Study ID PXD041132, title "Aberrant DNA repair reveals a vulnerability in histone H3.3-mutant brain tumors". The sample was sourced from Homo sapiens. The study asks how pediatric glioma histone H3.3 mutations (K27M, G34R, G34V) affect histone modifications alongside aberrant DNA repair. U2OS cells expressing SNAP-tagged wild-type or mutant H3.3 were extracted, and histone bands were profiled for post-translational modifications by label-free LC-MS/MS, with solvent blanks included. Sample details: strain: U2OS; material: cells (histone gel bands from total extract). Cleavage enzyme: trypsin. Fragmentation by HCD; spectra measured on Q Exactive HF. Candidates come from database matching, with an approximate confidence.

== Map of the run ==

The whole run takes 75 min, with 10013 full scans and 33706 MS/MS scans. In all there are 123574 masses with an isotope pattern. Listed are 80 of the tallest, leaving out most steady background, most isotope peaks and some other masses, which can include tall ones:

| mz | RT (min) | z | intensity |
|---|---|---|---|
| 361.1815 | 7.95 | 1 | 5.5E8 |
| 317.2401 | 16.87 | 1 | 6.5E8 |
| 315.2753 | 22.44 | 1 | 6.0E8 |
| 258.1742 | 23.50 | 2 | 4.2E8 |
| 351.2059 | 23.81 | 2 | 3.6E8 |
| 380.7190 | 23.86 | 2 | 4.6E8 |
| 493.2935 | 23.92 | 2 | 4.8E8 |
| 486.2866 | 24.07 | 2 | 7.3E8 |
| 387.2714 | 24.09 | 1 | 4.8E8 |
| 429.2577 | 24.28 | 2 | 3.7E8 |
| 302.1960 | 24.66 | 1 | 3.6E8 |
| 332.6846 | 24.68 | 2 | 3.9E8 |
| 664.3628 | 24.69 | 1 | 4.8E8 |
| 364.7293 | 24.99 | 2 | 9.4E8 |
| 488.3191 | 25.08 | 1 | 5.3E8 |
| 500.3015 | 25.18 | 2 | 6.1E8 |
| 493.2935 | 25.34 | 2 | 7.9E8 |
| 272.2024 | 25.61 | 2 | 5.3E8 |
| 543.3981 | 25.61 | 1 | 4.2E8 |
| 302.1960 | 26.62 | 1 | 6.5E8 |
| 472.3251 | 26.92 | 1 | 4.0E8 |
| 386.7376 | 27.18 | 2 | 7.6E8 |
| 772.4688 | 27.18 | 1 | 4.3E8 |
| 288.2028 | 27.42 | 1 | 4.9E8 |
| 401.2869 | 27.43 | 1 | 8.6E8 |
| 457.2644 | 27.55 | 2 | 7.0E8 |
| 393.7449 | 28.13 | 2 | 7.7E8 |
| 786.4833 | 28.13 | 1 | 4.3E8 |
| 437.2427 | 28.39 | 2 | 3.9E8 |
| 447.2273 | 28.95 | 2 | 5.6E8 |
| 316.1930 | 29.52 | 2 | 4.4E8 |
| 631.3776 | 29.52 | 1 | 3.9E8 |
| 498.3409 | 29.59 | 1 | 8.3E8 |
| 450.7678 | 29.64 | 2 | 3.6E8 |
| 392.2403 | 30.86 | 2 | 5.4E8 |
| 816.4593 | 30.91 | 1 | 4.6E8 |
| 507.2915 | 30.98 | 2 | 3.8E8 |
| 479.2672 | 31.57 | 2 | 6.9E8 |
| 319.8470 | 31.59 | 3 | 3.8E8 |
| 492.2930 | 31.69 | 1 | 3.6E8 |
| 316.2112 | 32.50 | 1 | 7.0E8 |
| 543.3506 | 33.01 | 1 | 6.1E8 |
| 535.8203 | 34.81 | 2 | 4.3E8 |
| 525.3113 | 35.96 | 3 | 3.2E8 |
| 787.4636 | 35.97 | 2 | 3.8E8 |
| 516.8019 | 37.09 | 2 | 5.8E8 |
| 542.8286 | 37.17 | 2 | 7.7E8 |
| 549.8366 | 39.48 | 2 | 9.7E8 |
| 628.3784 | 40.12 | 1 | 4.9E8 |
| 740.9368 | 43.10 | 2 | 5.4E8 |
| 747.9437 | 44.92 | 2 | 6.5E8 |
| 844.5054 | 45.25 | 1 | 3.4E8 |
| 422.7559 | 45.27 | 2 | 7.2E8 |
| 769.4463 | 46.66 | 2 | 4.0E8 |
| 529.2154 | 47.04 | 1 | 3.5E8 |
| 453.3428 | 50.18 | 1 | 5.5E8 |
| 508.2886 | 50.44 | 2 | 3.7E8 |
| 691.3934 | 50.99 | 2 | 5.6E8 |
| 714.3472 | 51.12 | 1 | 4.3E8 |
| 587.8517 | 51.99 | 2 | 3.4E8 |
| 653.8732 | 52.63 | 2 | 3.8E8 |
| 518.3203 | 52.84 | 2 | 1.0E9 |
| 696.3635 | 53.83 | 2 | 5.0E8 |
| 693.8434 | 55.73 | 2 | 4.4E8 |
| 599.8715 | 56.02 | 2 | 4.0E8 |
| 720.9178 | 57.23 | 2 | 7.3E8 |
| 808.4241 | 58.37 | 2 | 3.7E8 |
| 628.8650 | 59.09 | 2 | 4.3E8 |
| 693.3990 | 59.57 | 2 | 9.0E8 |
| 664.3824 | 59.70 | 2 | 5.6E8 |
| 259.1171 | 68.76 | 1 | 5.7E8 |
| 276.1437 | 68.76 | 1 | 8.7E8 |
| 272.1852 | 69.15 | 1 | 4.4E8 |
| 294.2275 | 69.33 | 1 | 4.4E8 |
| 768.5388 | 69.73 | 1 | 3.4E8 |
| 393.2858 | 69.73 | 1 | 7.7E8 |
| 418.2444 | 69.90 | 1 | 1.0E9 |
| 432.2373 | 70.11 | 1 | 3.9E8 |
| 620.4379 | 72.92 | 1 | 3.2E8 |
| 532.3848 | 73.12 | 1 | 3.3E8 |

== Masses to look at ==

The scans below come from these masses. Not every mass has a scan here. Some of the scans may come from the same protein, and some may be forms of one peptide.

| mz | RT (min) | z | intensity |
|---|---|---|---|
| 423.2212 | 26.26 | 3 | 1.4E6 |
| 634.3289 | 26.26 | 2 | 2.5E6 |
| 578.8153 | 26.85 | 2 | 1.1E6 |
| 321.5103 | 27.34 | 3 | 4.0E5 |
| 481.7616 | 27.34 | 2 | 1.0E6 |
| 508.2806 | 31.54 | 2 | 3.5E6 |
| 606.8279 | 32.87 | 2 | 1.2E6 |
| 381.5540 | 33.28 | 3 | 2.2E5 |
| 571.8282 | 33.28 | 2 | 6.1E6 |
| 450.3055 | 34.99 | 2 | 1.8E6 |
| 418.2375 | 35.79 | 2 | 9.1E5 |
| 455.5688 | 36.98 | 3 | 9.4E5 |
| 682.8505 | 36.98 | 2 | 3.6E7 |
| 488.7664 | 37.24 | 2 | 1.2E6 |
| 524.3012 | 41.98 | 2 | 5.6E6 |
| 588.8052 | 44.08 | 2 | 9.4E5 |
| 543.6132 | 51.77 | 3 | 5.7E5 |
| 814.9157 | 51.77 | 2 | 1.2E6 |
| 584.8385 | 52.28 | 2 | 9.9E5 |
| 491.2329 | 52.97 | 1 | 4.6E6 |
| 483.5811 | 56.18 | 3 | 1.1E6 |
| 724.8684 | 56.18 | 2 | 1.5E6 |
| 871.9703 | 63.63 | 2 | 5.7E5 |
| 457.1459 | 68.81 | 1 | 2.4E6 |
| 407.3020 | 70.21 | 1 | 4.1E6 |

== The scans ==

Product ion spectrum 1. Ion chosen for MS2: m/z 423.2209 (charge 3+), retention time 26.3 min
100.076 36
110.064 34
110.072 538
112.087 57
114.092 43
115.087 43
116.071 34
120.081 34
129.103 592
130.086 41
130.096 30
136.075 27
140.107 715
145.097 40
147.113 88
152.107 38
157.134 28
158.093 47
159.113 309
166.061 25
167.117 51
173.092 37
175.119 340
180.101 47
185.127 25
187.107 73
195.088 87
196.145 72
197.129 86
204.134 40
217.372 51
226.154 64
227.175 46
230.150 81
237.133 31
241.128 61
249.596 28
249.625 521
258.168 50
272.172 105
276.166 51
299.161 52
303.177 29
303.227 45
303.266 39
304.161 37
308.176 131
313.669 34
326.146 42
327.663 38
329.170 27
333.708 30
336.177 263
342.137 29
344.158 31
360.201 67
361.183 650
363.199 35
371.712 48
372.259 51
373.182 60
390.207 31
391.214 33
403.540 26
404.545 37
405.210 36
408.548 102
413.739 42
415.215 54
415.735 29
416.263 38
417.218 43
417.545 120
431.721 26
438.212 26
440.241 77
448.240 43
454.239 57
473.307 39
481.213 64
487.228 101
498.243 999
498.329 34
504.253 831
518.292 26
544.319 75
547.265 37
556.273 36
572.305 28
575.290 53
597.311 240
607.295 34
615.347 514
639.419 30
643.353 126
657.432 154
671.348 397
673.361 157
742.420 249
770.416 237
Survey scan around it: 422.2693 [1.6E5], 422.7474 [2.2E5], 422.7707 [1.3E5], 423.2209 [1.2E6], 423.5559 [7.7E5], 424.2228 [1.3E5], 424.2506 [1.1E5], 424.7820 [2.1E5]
Peptide: TRDNK[Propionyl]VHGER
Match confidence: 90%
Assigned peaks:
- 110.072: imm H
- 112.087: imm R-17
- 158.093: y1-17
- 175.119: y1
- 195.088: internal HG
- 237.133: internal VH
- 241.128: b2-17
- 249.625: y4(2+)
- 299.161: y5(2+)
- 304.161: y2
- 327.663: b5-17(2+)
- 336.177: b5(2+)
- 344.158: y3-17
- 361.183: y3
- 373.182: b3
- 417.218: p-18(3+)
- 417.545: p-17(3+)
- 448.240: y7(2+)
- 454.239: b7(2+)
- 481.213: y4-17
- 487.228: b4
- 498.243: y4
- 575.290: y9-17(2+)
- 597.311: y5
- 643.353: a5
- 671.348: b5
- 742.420: a6
- 770.416: b6

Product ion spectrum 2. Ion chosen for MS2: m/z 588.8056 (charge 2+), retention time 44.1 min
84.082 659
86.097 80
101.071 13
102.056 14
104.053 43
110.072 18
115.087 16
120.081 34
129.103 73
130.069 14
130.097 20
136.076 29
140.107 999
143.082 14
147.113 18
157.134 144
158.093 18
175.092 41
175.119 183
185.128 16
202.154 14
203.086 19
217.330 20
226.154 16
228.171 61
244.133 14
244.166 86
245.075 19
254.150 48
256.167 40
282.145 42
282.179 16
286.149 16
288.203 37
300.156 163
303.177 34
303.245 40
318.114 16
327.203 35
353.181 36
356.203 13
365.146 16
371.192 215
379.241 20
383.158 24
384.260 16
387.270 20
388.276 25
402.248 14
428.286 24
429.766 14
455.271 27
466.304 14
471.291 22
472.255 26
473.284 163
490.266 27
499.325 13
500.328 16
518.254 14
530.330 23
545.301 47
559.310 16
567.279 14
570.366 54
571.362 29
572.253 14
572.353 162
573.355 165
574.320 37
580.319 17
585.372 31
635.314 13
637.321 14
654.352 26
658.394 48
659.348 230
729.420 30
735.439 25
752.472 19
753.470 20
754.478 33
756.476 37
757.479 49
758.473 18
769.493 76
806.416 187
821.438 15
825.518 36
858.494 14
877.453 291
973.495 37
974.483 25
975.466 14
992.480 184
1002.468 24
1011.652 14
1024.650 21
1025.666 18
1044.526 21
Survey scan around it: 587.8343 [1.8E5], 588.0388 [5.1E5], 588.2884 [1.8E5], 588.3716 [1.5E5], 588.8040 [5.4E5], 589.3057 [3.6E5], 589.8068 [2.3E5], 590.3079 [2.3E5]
Peptide: K[Propionyl]DAFADAVQR
Match confidence: 80%
Could also be: [Propionyl]-KDAFADAVQR, 5%
The fragments leave the site open.
Assigned peaks (best match):
- 101.071: imm Q
- 120.081: imm F
- 157.134: a1
- 158.093: y1-17
- 175.119: y1
- 282.145: b2-18
- 286.149: y2-17
- 300.156: b2
- 303.177: y2
- 353.181: b3-18
- 371.192: b3
- 402.248: y3
- 455.271: y4-18
- 473.284: y4
- 659.348: y6
- 806.416: y7
- 877.453: y8
- 992.480: y9

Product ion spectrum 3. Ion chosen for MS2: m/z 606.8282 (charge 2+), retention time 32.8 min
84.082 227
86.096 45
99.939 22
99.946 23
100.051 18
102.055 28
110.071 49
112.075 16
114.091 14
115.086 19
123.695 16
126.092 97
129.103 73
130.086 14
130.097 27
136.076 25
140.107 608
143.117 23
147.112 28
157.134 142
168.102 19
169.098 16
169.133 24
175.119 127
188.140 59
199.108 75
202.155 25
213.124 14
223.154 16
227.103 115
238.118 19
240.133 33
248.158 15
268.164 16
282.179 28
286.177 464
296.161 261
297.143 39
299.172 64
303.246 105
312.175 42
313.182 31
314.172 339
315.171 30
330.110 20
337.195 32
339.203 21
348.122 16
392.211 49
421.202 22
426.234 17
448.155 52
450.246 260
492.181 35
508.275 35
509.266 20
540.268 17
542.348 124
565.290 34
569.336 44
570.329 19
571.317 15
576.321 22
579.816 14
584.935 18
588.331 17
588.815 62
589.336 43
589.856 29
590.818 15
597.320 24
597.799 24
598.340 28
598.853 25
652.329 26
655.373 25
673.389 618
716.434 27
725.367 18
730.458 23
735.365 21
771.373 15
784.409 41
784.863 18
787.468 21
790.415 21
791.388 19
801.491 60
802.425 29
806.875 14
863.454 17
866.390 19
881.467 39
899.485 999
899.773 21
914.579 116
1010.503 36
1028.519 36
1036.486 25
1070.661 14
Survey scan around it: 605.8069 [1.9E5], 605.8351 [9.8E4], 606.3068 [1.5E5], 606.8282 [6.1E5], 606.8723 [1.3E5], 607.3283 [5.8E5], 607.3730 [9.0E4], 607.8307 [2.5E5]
Peptide: K[Propionyl]EPEPK[Propionyl]GSTK
Match confidence: 90%
Assigned peaks:
- 84.082: imm K-17
- 102.055: imm E
- 129.103: y1-18
- 130.086: y1-17
- 147.112: y1
- 157.134: a1
- 199.108: internal EP-28
- 227.103: internal EP
- 248.158: y2
- 282.179: internal PK[Propionyl]
- 286.177: a2
- 296.161: b2-18
- 297.143: b2-17
- 314.172: b2
- 337.195: y6(2+)
- 339.203: internal PK[Propionyl]G
- 392.211: y4
- 426.234: internal PK[Propionyl]GS
- 450.246: y8(2+)
- 508.275: internal PEPK[Propionyl]
- 540.268: b4
- 652.329: internal PEPK[Propionyl]GS
- 655.373: y6-18
- 673.389: y6
- 784.409: y7-18
- 802.425: y7
- 881.467: y8-18
- 899.485: y8
- 1010.503: y9-18
- 1028.519: y9

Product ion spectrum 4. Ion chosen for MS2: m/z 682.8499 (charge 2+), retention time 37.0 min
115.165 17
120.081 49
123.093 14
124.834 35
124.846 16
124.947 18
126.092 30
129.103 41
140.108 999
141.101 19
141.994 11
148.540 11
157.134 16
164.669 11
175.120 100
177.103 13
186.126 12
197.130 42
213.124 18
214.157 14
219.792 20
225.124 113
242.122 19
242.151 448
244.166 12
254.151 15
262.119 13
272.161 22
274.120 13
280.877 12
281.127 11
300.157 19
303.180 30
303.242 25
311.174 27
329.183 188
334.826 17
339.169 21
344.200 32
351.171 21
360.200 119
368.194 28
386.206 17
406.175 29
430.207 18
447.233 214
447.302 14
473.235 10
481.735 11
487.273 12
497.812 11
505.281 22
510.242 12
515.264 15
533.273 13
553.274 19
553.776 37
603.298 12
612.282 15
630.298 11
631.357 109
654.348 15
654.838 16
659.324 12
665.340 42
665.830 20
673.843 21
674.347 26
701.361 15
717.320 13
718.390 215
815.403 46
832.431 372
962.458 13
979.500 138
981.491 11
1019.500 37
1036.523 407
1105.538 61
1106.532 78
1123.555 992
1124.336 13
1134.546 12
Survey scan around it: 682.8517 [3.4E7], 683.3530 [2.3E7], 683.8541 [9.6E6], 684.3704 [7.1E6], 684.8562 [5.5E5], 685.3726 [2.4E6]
Peptide: GK[Propionyl]SGFNSK[Propionyl]SGQR
Match confidence: 90%
Assigned peaks:
- 120.081: imm F
- 175.120: y1
- 214.157: a2
- 225.124: b2-17
- 242.151: b2
- 244.166: internal K[Propionyl]S-28
- 254.151: internal K[Propionyl]S-18
- 262.119: internal FN
- 272.161: internal K[Propionyl]S
- 303.180: y2
- 311.174: b3-18
- 329.183: b3
- 360.200: y3
- 368.194: b4-18
- 386.206: b4
- 406.175: internal SGFN
- 430.207: y4-17
- 447.233: y4
- 473.235: internal NSK[Propionyl]S
- 481.735: y8-17(2+)
- 505.281: a5
- 515.264: b5-18
- 533.273: b5
- 553.274: y10-18(2+)
- 630.298: b6-17
- 631.357: y5
- 654.348: y11(2+)
- 673.843: p-18(2+)
- 674.347: p-17(2+)
- 701.361: y6-17
- 717.320: b7-17
- 718.390: y6
- 815.403: y7-17
- 832.431: y7
- 979.500: y8
- 1019.500: y9-17
- 1036.523: y9
- 1105.538: y10-18
- 1106.532: y10-17
- 1123.555: y10

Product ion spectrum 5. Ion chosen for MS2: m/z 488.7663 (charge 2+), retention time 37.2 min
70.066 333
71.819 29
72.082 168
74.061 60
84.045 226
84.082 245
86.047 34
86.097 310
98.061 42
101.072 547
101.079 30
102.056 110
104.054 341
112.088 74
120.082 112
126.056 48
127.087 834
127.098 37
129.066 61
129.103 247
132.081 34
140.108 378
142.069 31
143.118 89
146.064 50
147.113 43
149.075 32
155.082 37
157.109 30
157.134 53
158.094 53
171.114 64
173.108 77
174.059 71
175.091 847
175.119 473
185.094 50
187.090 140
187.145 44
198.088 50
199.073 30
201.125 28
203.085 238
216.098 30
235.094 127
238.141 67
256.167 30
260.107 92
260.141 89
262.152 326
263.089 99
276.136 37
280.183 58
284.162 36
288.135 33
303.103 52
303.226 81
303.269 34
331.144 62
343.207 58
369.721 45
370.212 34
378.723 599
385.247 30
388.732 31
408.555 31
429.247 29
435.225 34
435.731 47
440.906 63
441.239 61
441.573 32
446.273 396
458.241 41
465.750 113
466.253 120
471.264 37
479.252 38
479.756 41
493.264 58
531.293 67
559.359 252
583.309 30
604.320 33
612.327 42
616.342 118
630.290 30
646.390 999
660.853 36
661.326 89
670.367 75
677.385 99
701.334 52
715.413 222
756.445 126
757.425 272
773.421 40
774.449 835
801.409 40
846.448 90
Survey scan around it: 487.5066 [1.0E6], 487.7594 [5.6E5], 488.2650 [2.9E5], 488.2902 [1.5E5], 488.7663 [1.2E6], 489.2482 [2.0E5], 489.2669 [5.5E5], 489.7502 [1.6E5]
Peptide: AMQSLK[Propionyl]SR
Match confidence: 90%
Assigned peaks:
- 84.045: imm Q-17
- 86.097: imm L/I
- 101.072: imm Q
- 104.054: imm M
- 112.088: imm R-17
- 157.109: y1-18
- 158.094: y1-17
- 175.091: a2
- 175.119: y1
- 198.088: internal QS-18
- 201.125: internal SL
- 203.085: b2
- 216.098: internal QS
- 260.107: internal MQ
- 262.152: y2
- 280.183: y4(2+)
- 331.144: b3
- 378.723: y6-18(2+)
- 385.247: internal SLK[Propionyl]
- 429.247: y3-17
- 446.273: y3
- 559.359: y4
- 646.390: y5
- 756.445: y6-18
- 757.425: y6-17
- 774.449: y6

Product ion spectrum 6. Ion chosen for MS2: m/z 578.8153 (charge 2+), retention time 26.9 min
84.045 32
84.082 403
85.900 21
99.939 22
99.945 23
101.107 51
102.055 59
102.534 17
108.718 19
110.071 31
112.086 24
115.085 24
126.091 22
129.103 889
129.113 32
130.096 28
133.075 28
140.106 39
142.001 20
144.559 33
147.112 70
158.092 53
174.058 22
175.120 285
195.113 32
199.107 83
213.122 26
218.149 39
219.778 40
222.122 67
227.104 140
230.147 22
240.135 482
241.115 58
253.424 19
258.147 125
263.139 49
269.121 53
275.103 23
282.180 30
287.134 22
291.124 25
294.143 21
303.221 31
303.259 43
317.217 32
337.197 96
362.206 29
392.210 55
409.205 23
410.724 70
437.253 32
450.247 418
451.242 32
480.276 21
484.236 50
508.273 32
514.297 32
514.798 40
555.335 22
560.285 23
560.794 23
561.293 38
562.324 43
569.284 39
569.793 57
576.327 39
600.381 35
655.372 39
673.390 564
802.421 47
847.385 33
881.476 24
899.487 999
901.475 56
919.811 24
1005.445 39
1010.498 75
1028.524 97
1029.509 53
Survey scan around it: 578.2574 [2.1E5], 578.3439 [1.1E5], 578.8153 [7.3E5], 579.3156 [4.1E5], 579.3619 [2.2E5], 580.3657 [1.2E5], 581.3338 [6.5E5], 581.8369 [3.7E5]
Relative to scan 3, this peptide measures about 56.03 Da lighter. Recurring here: scan 3's y1, y4, y6, y6(2+), y7, y8, y8(2+) and y9. Shifted by that mass: that scan's b2 to 258.147, b4 to 484.236.
Peptide: KEPEPK[Propionyl]GSTK
Match confidence: 90%
Assigned peaks:
- 84.045: imm E-18
- 84.082: imm K-17
- 101.107: a1
- 102.055: imm E
- 129.103: y1-18
- 147.112: y1
- 199.107: internal EP-28
- 227.104: internal EP
- 230.147: a2
- 240.135: b2-18
- 241.115: b2-17
- 258.147: b2
- 282.180: internal PK[Propionyl]
- 337.197: y6(2+)
- 392.210: y4
- 450.247: y8(2+)
- 484.236: b4
- 508.273: internal PEPK[Propionyl]
- 576.327: y5
- 655.372: y6-18
- 673.390: y6
- 802.421: y7
- 881.476: y8-18
- 899.487: y8
- 1010.498: b9
- 1028.524: y9

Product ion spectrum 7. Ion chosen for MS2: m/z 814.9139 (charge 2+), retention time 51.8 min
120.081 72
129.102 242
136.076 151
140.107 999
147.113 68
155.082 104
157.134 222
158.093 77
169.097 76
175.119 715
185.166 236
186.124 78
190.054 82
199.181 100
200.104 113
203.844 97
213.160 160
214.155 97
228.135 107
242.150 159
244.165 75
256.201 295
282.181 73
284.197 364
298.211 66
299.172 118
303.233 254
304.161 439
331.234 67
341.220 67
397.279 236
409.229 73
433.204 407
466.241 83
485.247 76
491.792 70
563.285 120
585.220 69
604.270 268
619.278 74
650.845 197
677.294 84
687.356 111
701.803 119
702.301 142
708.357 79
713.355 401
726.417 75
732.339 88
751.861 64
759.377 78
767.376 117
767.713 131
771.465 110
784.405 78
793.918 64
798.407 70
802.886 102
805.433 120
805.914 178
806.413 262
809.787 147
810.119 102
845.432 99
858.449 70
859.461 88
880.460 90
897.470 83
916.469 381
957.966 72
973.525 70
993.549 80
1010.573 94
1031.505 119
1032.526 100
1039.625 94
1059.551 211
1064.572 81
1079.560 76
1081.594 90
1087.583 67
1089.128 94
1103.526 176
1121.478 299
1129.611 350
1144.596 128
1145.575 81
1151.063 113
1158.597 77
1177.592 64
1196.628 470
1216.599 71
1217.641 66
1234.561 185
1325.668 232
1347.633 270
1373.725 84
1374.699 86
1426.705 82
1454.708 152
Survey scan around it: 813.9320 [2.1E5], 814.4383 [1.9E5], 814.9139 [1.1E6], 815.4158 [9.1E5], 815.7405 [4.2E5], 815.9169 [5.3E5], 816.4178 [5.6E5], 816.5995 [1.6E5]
Peptide: AGAERLDALLADEER
Match confidence: 99%
Assigned peaks:
- 158.093: y1-17
- 175.119: y1
- 200.104: b3
- 298.211: internal ALL
- 304.161: y2
- 433.204: y3
- 485.247: b5
- 619.278: y5
- 650.845: y11(2+)
- 713.355: b7
- 732.339: y6
- 767.376: b8-17
- 784.405: b8
- 805.914: p-18(2+)
- 806.413: p-17(2+)
- 845.432: y7
- 880.460: b9-17
- 897.470: b9
- 916.469: y8
- 993.549: b10-17
- 1010.573: b10
- 1031.505: y9
- 1064.572: b11-17
- 1081.594: b11
- 1144.596: y10
- 1196.628: b12
- 1325.668: b13
- 1454.708: b14

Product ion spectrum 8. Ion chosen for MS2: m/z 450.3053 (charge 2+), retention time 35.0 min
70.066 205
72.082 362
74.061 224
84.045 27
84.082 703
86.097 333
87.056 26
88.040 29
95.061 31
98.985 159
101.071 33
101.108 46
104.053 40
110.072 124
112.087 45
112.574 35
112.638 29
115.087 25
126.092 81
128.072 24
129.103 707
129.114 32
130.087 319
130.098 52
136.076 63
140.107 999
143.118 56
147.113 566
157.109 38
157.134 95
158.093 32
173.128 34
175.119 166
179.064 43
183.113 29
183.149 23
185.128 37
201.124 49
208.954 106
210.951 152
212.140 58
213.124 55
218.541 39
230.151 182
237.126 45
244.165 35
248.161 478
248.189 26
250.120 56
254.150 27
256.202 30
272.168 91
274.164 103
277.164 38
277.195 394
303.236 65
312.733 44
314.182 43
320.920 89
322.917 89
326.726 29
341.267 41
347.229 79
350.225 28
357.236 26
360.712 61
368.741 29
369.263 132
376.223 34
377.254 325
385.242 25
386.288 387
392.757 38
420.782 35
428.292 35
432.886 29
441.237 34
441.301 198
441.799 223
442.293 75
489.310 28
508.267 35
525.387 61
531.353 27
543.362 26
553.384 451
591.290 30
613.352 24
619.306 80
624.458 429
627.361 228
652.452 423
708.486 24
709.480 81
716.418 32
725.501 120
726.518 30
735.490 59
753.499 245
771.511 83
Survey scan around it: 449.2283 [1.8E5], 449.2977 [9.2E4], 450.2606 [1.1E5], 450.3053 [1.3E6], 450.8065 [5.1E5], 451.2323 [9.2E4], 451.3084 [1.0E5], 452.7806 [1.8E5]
Peptide: RLVK[Propionyl]VTK
Match confidence: 90%
Assigned peaks:
- 72.082: imm V
- 74.061: imm T
- 84.082: imm K-17
- 86.097: imm L/I
- 101.108: imm K
- 112.087: imm R-17
- 129.103: y1-18
- 129.114: a1
- 130.087: y1-17
- 147.113: y1
- 173.128: internal VT-28
- 183.113: internal VT-18
- 201.124: internal VT
- 230.151: y2-18
- 248.161: y2
- 277.195: b4(2+)
- 326.726: b5(2+)
- 341.267: a3
- 347.229: y3
- 368.741: b6-17(2+)
- 369.263: b3
- 377.254: b6(2+)
- 385.242: internal K[Propionyl]VT
- 441.301: p-18(2+)
- 441.799: p-17(2+)
- 525.387: a4
- 531.353: y4
- 553.384: b4
- 624.458: a5
- 652.452: b5
- 725.501: y6-18
- 735.490: b6-18
- 753.499: b6

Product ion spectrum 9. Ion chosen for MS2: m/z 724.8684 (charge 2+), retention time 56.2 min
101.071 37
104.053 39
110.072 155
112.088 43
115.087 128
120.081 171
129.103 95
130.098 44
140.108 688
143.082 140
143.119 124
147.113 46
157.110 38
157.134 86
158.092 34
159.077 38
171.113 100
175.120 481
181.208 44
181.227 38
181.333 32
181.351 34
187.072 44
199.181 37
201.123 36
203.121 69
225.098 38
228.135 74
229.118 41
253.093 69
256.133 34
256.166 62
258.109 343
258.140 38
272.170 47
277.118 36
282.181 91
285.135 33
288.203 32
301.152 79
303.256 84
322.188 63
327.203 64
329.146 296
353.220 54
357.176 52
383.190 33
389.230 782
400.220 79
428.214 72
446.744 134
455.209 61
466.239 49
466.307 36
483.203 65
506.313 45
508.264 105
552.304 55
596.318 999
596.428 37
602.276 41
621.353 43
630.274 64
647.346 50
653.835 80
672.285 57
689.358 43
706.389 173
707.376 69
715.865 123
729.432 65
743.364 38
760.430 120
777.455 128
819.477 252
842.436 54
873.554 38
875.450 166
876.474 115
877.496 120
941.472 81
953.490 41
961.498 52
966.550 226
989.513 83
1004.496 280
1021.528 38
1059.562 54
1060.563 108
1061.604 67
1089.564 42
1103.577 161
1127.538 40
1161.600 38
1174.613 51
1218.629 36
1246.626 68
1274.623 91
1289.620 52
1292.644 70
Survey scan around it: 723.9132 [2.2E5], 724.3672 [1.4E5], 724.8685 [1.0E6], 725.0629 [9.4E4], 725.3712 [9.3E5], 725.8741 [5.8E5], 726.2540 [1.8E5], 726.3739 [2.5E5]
Peptide: AADAVEDLRWFR
Match confidence: 99%
Assigned peaks:
- 112.088: imm R-17
- 115.087: a2
- 120.081: imm F
- 143.082: b2
- 143.119: internal AV-28
- 157.110: y1-18
- 158.092: y1-17
- 159.077: internal AD-28
- 171.113: internal AV
- 175.120: y1
- 187.072: internal AD
- 201.123: internal VE-28
- 229.118: internal VE
- 258.109: b3
- 301.152: a4
- 322.188: y2
- 329.146: b4
- 357.176: internal ADAV
- 400.220: a5
- 428.214: b5
- 446.744: y6(2+)
- 508.264: y3
- 596.318: y9(2+)
- 647.346: y4-17
- 653.835: y10(2+)
- 672.285: b7
- 689.358: y11(2+)
- 715.865: p-18(2+)
- 760.430: y5-17
- 777.455: y5
- 875.450: y6-17
- 941.472: b9
- 1004.496: y7-17
- 1021.528: y7
- 1103.577: y8-17
- 1174.613: y9-17
- 1246.626: a11
- 1274.623: b11
- 1289.620: y10-17

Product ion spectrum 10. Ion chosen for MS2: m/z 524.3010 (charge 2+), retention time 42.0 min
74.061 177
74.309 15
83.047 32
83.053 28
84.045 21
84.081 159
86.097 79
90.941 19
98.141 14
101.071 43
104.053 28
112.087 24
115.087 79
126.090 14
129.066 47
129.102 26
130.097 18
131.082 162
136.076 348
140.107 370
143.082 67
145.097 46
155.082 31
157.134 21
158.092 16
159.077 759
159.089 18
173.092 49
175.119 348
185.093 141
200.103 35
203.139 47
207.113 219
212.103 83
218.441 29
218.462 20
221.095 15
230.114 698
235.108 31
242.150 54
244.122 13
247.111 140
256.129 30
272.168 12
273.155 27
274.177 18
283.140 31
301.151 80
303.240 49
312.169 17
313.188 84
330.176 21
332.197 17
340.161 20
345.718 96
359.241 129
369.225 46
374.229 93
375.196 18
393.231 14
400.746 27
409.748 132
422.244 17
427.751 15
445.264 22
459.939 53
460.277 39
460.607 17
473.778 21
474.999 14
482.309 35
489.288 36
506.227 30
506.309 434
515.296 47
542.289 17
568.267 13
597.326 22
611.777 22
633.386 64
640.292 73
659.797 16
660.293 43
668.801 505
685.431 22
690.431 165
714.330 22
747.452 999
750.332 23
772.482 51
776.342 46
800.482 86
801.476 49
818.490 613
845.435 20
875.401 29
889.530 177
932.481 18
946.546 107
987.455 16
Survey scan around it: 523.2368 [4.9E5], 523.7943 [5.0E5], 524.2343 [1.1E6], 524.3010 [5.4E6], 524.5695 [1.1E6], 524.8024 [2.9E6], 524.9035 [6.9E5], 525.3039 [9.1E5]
Peptide: TGAAGK[Propionyl]FK[Propionyl]R
Match confidence: 90%
Assigned peaks:
- 74.061: a1
- 101.071: internal GA-28
- 112.087: imm R-17
- 115.087: internal AA-28
- 129.066: internal GA
- 131.082: a2
- 143.082: internal AA
- 158.092: y1-17
- 159.077: b2
- 175.119: y1
- 200.103: internal GAA
- 212.103: b3-18
- 230.114: b3
- 242.150: internal GK[Propionyl]
- 273.155: a4
- 283.140: b4-18
- 301.151: b4
- 313.188: internal AGK[Propionyl]
- 332.197: internal K[Propionyl]F
- 340.161: b5-18
- 345.718: y4(2+)
- 359.241: y2
- 374.229: y5(2+)
- 409.748: y6(2+)
- 445.264: y7(2+)
- 473.778: y8(2+)
- 506.309: y3
- 515.296: p-18(2+)
- 542.289: b6
- 690.431: y4
- 747.452: y5
- 818.490: y6
- 889.530: y7
- 946.546: y8

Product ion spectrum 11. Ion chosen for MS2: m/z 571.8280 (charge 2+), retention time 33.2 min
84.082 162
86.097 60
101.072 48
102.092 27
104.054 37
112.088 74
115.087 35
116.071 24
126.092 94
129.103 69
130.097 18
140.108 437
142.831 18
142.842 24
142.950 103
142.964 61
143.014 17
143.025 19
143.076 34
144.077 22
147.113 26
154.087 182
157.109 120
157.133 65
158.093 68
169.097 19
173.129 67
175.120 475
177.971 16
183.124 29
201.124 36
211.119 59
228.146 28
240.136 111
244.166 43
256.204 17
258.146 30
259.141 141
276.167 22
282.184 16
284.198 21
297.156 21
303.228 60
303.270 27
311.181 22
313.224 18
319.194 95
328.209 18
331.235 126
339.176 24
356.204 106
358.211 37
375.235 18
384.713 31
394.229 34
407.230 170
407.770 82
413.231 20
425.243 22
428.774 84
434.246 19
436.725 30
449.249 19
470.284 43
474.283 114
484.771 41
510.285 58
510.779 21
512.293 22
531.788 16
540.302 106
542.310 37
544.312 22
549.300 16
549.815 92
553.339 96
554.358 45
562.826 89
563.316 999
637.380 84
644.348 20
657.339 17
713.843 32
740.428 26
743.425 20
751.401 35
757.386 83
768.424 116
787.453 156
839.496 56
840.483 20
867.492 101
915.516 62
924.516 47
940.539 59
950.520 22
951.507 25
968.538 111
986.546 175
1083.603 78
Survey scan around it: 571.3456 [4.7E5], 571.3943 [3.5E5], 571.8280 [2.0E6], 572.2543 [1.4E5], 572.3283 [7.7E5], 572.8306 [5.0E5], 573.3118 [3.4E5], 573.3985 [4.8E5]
Peptide: RAQPK[Propionyl]MVTR
Match confidence: 90%
Assigned peaks:
- 101.072: imm Q
- 104.054: imm M
- 112.088: imm R-17
- 157.109: y1-18
- 158.093: y1-17
- 173.129: internal VT-28
- 175.120: y1
- 201.124: internal VT
- 211.119: b2-17
- 228.146: b2
- 259.141: y2-17
- 276.167: y2
- 282.184: internal PK[Propionyl]
- 297.156: internal AQP
- 319.194: b5(2+)
- 328.209: a3
- 339.176: b3-17
- 356.204: b3
- 358.211: y3-17
- 375.235: y3
- 384.713: b6(2+)
- 394.229: y6(2+)
- 425.243: b7-18(2+)
- 434.246: b7(2+)
- 449.249: y7-18(2+)
- 484.771: b8(2+)
- 512.293: internal PK[Propionyl]MV
- 562.826: p-18(2+)
- 563.316: p-17(2+)
- 637.380: b5
- 740.428: a6
- 751.401: b6-17
- 768.424: b6
- 787.453: y6
- 839.496: a7
- 867.492: b7
- 915.516: y7
- 940.539: a8
- 950.520: b8-18
- 951.507: b8-17
- 968.538: b8
- 986.546: y8

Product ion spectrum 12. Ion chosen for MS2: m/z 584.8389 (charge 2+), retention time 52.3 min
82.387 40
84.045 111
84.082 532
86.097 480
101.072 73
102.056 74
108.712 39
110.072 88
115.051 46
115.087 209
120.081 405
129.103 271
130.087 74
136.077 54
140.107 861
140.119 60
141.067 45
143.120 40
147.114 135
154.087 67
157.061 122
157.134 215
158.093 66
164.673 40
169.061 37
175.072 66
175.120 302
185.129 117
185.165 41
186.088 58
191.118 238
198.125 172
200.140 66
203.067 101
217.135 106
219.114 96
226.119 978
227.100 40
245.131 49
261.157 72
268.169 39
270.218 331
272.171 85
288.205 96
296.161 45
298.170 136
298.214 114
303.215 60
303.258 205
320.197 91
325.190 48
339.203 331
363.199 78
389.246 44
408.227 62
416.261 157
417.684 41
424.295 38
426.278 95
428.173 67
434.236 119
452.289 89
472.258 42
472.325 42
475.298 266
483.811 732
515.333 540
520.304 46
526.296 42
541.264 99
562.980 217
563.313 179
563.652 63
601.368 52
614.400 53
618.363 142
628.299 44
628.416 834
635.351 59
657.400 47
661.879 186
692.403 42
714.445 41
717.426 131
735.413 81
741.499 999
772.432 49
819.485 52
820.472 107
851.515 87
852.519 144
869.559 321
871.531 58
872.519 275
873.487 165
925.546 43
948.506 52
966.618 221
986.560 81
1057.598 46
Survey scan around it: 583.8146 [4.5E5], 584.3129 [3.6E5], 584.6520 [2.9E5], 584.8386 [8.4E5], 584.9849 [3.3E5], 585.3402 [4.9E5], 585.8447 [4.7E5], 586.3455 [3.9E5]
Peptide: SDPQLIVQLR
Match confidence: 99%
Assigned peaks:
- 84.045: imm Q-17
- 86.097: imm L/I
- 101.072: imm Q
- 158.093: y1-17
- 175.072: a2
- 175.120: y1
- 203.067: b2
- 288.205: y2
- 339.203: internal PQL
- 416.261: y3
- 452.289: internal PQLI
- 475.298: y8-17(2+)
- 483.811: y8(2+)
- 515.333: y4
- 541.264: b5
- 628.416: y5
- 735.413: b7-18
- 741.499: y6
- 869.559: y7
- 966.618: y8

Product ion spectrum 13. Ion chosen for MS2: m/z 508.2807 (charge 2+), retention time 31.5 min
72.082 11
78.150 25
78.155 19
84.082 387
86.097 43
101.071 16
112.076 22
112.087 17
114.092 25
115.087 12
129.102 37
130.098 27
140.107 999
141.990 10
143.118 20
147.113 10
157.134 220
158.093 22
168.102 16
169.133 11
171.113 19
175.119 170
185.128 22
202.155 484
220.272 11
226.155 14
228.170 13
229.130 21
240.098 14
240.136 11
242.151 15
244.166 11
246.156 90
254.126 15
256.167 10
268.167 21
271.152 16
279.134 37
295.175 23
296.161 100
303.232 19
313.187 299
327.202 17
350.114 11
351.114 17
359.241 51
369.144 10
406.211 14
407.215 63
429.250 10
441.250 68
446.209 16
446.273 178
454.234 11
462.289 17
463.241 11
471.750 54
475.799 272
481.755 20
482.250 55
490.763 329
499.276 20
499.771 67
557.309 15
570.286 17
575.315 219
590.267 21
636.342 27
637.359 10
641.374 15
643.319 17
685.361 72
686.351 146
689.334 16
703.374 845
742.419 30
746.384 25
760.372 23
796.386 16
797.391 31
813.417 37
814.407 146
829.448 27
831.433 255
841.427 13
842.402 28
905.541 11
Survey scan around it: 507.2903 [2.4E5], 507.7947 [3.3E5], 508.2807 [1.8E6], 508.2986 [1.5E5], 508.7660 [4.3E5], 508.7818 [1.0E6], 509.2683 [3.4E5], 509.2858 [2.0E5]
Peptide: K[Propionyl]QQESLAR
Match confidence: 80%
Could also be: [Propionyl]-KQQESLAR, 5%
The fragments leave the site open.
Assigned peaks (best match):
- 86.097: imm L/I
- 101.071: imm Q
- 112.087: imm R-17
- 157.134: a1
- 158.093: y1-17
- 175.119: y1
- 185.128: internal LA
- 229.130: y2-17
- 246.156: y2
- 295.175: b2-18
- 296.161: b2-17
- 313.187: b2
- 359.241: y3
- 407.215: y7-18(2+)
- 429.250: y4-17
- 441.250: b3
- 446.273: y4
- 499.276: p-18(2+)
- 499.771: p-17(2+)
- 557.309: y5-18
- 570.286: b4
- 575.315: y5
- 685.361: y6-18
- 686.351: y6-17
- 703.374: y6
- 813.417: y7-18
- 814.407: y7-17
- 831.433: y7

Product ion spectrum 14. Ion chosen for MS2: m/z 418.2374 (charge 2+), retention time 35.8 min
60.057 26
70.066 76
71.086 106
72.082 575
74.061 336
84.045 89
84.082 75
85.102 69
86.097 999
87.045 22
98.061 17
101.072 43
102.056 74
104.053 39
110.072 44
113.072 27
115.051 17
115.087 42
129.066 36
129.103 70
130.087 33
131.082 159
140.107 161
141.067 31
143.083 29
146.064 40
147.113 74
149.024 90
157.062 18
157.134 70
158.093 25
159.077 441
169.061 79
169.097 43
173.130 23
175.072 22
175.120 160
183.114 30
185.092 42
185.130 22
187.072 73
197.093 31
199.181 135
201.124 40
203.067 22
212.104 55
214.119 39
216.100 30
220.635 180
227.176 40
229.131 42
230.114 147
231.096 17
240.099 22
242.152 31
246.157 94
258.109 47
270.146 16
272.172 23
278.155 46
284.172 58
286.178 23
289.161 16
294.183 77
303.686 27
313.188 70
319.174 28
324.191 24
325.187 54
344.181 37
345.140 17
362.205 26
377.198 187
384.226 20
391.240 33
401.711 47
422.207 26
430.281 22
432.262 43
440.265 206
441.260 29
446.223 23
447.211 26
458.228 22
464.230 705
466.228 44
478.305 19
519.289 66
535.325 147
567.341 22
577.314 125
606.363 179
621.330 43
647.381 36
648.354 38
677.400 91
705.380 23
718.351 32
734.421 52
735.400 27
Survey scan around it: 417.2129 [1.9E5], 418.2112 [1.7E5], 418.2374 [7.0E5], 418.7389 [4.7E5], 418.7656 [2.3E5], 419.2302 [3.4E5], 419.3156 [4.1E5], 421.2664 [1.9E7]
Against scan 10, this peptide measures about 212.13 Da lighter. The peaks in common include that scan's b2 and b3. Moved by the same mass: that scan's y2 to 147.113 (y1 here), y3 to 294.183 (y2 here), y4 to 478.305 (y3 here), y5 to 535.325 (y4 here), y6 to 606.363 (y5 here).
Peptide: TGAAGK[Propionyl]FK
Match confidence: 90%
Assigned peaks:
- 74.061: a1
- 84.082: imm K-17
- 129.103: y1-18
- 130.087: y1-17
- 131.082: a2
- 141.067: b2-18
- 147.113: y1
- 159.077: b2
- 212.104: b3-18
- 230.114: b3
- 294.183: y2
- 303.686: y5(2+)
- 313.188: internal AGK[Propionyl]
- 384.226: internal AAGK[Propionyl]
- 478.305: y3
- 535.325: y4
- 606.363: y5
- 677.400: y6
- 734.421: y7

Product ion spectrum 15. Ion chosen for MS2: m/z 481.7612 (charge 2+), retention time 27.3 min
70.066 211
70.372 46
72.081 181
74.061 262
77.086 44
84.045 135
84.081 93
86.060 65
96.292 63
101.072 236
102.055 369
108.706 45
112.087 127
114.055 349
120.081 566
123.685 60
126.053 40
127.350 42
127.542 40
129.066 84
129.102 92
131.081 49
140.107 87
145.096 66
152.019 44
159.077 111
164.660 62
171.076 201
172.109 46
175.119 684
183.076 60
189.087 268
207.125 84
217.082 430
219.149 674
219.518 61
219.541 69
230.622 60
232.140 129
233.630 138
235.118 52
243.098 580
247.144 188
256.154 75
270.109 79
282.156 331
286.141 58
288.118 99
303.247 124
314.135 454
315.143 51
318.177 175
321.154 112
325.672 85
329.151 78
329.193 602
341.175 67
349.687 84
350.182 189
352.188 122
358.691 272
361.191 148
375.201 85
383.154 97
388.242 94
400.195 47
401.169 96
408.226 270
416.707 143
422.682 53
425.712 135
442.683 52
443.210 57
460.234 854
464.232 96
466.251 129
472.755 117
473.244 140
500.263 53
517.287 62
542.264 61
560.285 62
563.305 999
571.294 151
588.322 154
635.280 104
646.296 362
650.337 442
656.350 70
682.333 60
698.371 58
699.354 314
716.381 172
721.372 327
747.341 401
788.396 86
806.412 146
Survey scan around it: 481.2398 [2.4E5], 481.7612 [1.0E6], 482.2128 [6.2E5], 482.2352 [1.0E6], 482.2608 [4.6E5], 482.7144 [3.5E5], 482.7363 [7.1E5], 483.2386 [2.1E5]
Peptide: FVQAEGRR
Match confidence: 98%
Assigned peaks:
- 72.081: imm V
- 84.045: imm E-18
- 101.072: imm Q
- 102.055: imm E
- 112.087: imm R-17
- 120.081: imm F
- 175.119: y1
- 219.149: a2
- 247.144: b2
- 349.687: y6-18(2+)
- 350.182: y6-17(2+)
- 358.691: y6(2+)
- 375.201: b3
- 388.242: y3
- 408.226: y7(2+)
- 472.755: p-18(2+)
- 473.244: p-17(2+)
- 500.263: y4-17
- 517.287: y4
- 571.294: y5-17
- 588.322: y5
- 698.371: y6-18
- 699.354: y6-17
- 716.381: y6
- 788.396: b7

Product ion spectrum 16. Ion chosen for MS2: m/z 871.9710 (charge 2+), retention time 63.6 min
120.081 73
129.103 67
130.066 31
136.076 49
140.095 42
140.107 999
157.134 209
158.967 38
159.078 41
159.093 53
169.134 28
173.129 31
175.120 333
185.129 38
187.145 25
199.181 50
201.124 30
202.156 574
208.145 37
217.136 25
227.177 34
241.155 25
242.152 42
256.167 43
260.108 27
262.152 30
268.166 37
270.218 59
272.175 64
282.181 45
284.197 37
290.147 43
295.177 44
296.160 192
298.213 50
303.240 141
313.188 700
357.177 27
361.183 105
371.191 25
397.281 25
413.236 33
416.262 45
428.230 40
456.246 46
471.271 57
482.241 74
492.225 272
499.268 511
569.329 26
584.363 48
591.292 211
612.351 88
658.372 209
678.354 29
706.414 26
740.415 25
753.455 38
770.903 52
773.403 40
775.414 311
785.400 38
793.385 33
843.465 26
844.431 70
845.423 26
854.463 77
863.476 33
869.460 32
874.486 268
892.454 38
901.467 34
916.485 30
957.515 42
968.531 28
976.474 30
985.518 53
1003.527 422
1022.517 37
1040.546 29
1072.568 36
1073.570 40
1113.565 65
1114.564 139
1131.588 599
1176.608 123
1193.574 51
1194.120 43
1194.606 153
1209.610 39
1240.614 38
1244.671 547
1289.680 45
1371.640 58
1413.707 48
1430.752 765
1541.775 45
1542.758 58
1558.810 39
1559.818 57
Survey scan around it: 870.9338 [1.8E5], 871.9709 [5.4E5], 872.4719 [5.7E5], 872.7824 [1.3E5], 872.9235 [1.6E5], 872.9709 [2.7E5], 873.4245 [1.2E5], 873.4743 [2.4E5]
Peptide: K[Propionyl]QWLQEVK[Propionyl]VMADR
Match confidence: 90%
Assigned peaks:
- 157.134: a1
- 159.093: imm W
- 175.120: y1
- 242.152: internal LQ
- 284.197: internal VK[Propionyl]
- 290.147: y2
- 295.177: b2-18
- 296.160: b2-17
- 313.188: b2
- 357.177: internal QEV
- 361.183: y3
- 371.191: internal LQE
- 428.230: internal QWL
- 471.271: a3
- 482.241: b3-17
- 492.225: y4
- 499.268: b3
- 591.292: y5
- 612.351: b4
- 740.415: b5
- 770.903: y12-18(2+)
- 775.414: y6
- 869.460: b6
- 874.486: y7
- 968.531: b7
- 985.518: y8-18
- 1003.527: y8
- 1114.564: y9-17
- 1131.588: y9
- 1244.671: y10
- 1430.752: y11
- 1541.775: y12-17
- 1558.810: y12
- 1559.818: y12 isotope

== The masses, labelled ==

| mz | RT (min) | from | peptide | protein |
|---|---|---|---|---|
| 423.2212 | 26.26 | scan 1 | TRDNK[Propionyl]VHGER | TARS1 |
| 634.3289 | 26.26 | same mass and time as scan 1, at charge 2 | TRDNK[Propionyl]VHGER | TARS1 |
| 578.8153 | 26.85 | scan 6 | KEPEPK[Propionyl]GSTK | FEN1 |
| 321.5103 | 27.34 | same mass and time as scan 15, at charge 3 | FVQAEGRR | TRADD |
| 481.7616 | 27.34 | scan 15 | FVQAEGRR | TRADD |
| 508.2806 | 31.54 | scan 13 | K[Propionyl]QQESLAR (site uncertain) | BCKDHA |
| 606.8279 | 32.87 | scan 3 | K[Propionyl]EPEPK[Propionyl]GSTK | FEN1 |
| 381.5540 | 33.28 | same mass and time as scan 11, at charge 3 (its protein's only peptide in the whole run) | RAQPK[Propionyl]MVTR | MSI1 (or a close relative) (rests on one peptide) |
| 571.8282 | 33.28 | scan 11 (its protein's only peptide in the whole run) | RAQPK[Propionyl]MVTR | MSI1 (or a close relative) (rests on one peptide) |
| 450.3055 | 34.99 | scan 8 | RLVK[Propionyl]VTK | FEN1 |
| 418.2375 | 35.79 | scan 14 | TGAAGK[Propionyl]FK | FEN1 |
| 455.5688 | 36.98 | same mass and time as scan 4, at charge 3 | GK[Propionyl]SGFNSK[Propionyl]SGQR | HNRNPC |
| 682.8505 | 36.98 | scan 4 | GK[Propionyl]SGFNSK[Propionyl]SGQR | HNRNPC |
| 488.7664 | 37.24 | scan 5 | AMQSLK[Propionyl]SR | RPS10 (or a close relative) |
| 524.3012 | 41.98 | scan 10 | TGAAGK[Propionyl]FK[Propionyl]R | FEN1 |
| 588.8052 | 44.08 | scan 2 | K[Propionyl]DAFADAVQR (site uncertain) | KHSRP |
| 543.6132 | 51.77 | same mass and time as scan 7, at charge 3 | AGAERLDALLADEER | TRADD |
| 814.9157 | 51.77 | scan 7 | AGAERLDALLADEER | TRADD |
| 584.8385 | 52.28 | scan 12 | SDPQLIVQLR | TRADD |
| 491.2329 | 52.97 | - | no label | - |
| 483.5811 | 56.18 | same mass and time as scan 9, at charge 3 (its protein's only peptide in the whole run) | AADAVEDLRWFR | PACSIN2 (rests on one peptide) |
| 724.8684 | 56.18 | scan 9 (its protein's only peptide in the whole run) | AADAVEDLRWFR | PACSIN2 (rests on one peptide) |
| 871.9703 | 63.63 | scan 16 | K[Propionyl]QWLQEVK[Propionyl]VMADR | GOT2 |
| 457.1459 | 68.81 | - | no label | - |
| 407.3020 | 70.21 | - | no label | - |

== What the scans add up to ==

- Scans 3, 6, 8, 10 and 14: 4 peptides of Flap endonuclease 1 (FEN1, P39748). These scans cover residues 129-135, 356-365 and 370-378 of its 380 residues.
- Scans 7, 12 and 15: 3 peptides of Tumor necrosis factor receptor type 1-associated DEATH domain protein (TRADD, Q15628). These scans cover residues 67-76, 120-134 and 272-279 of its 312 residues.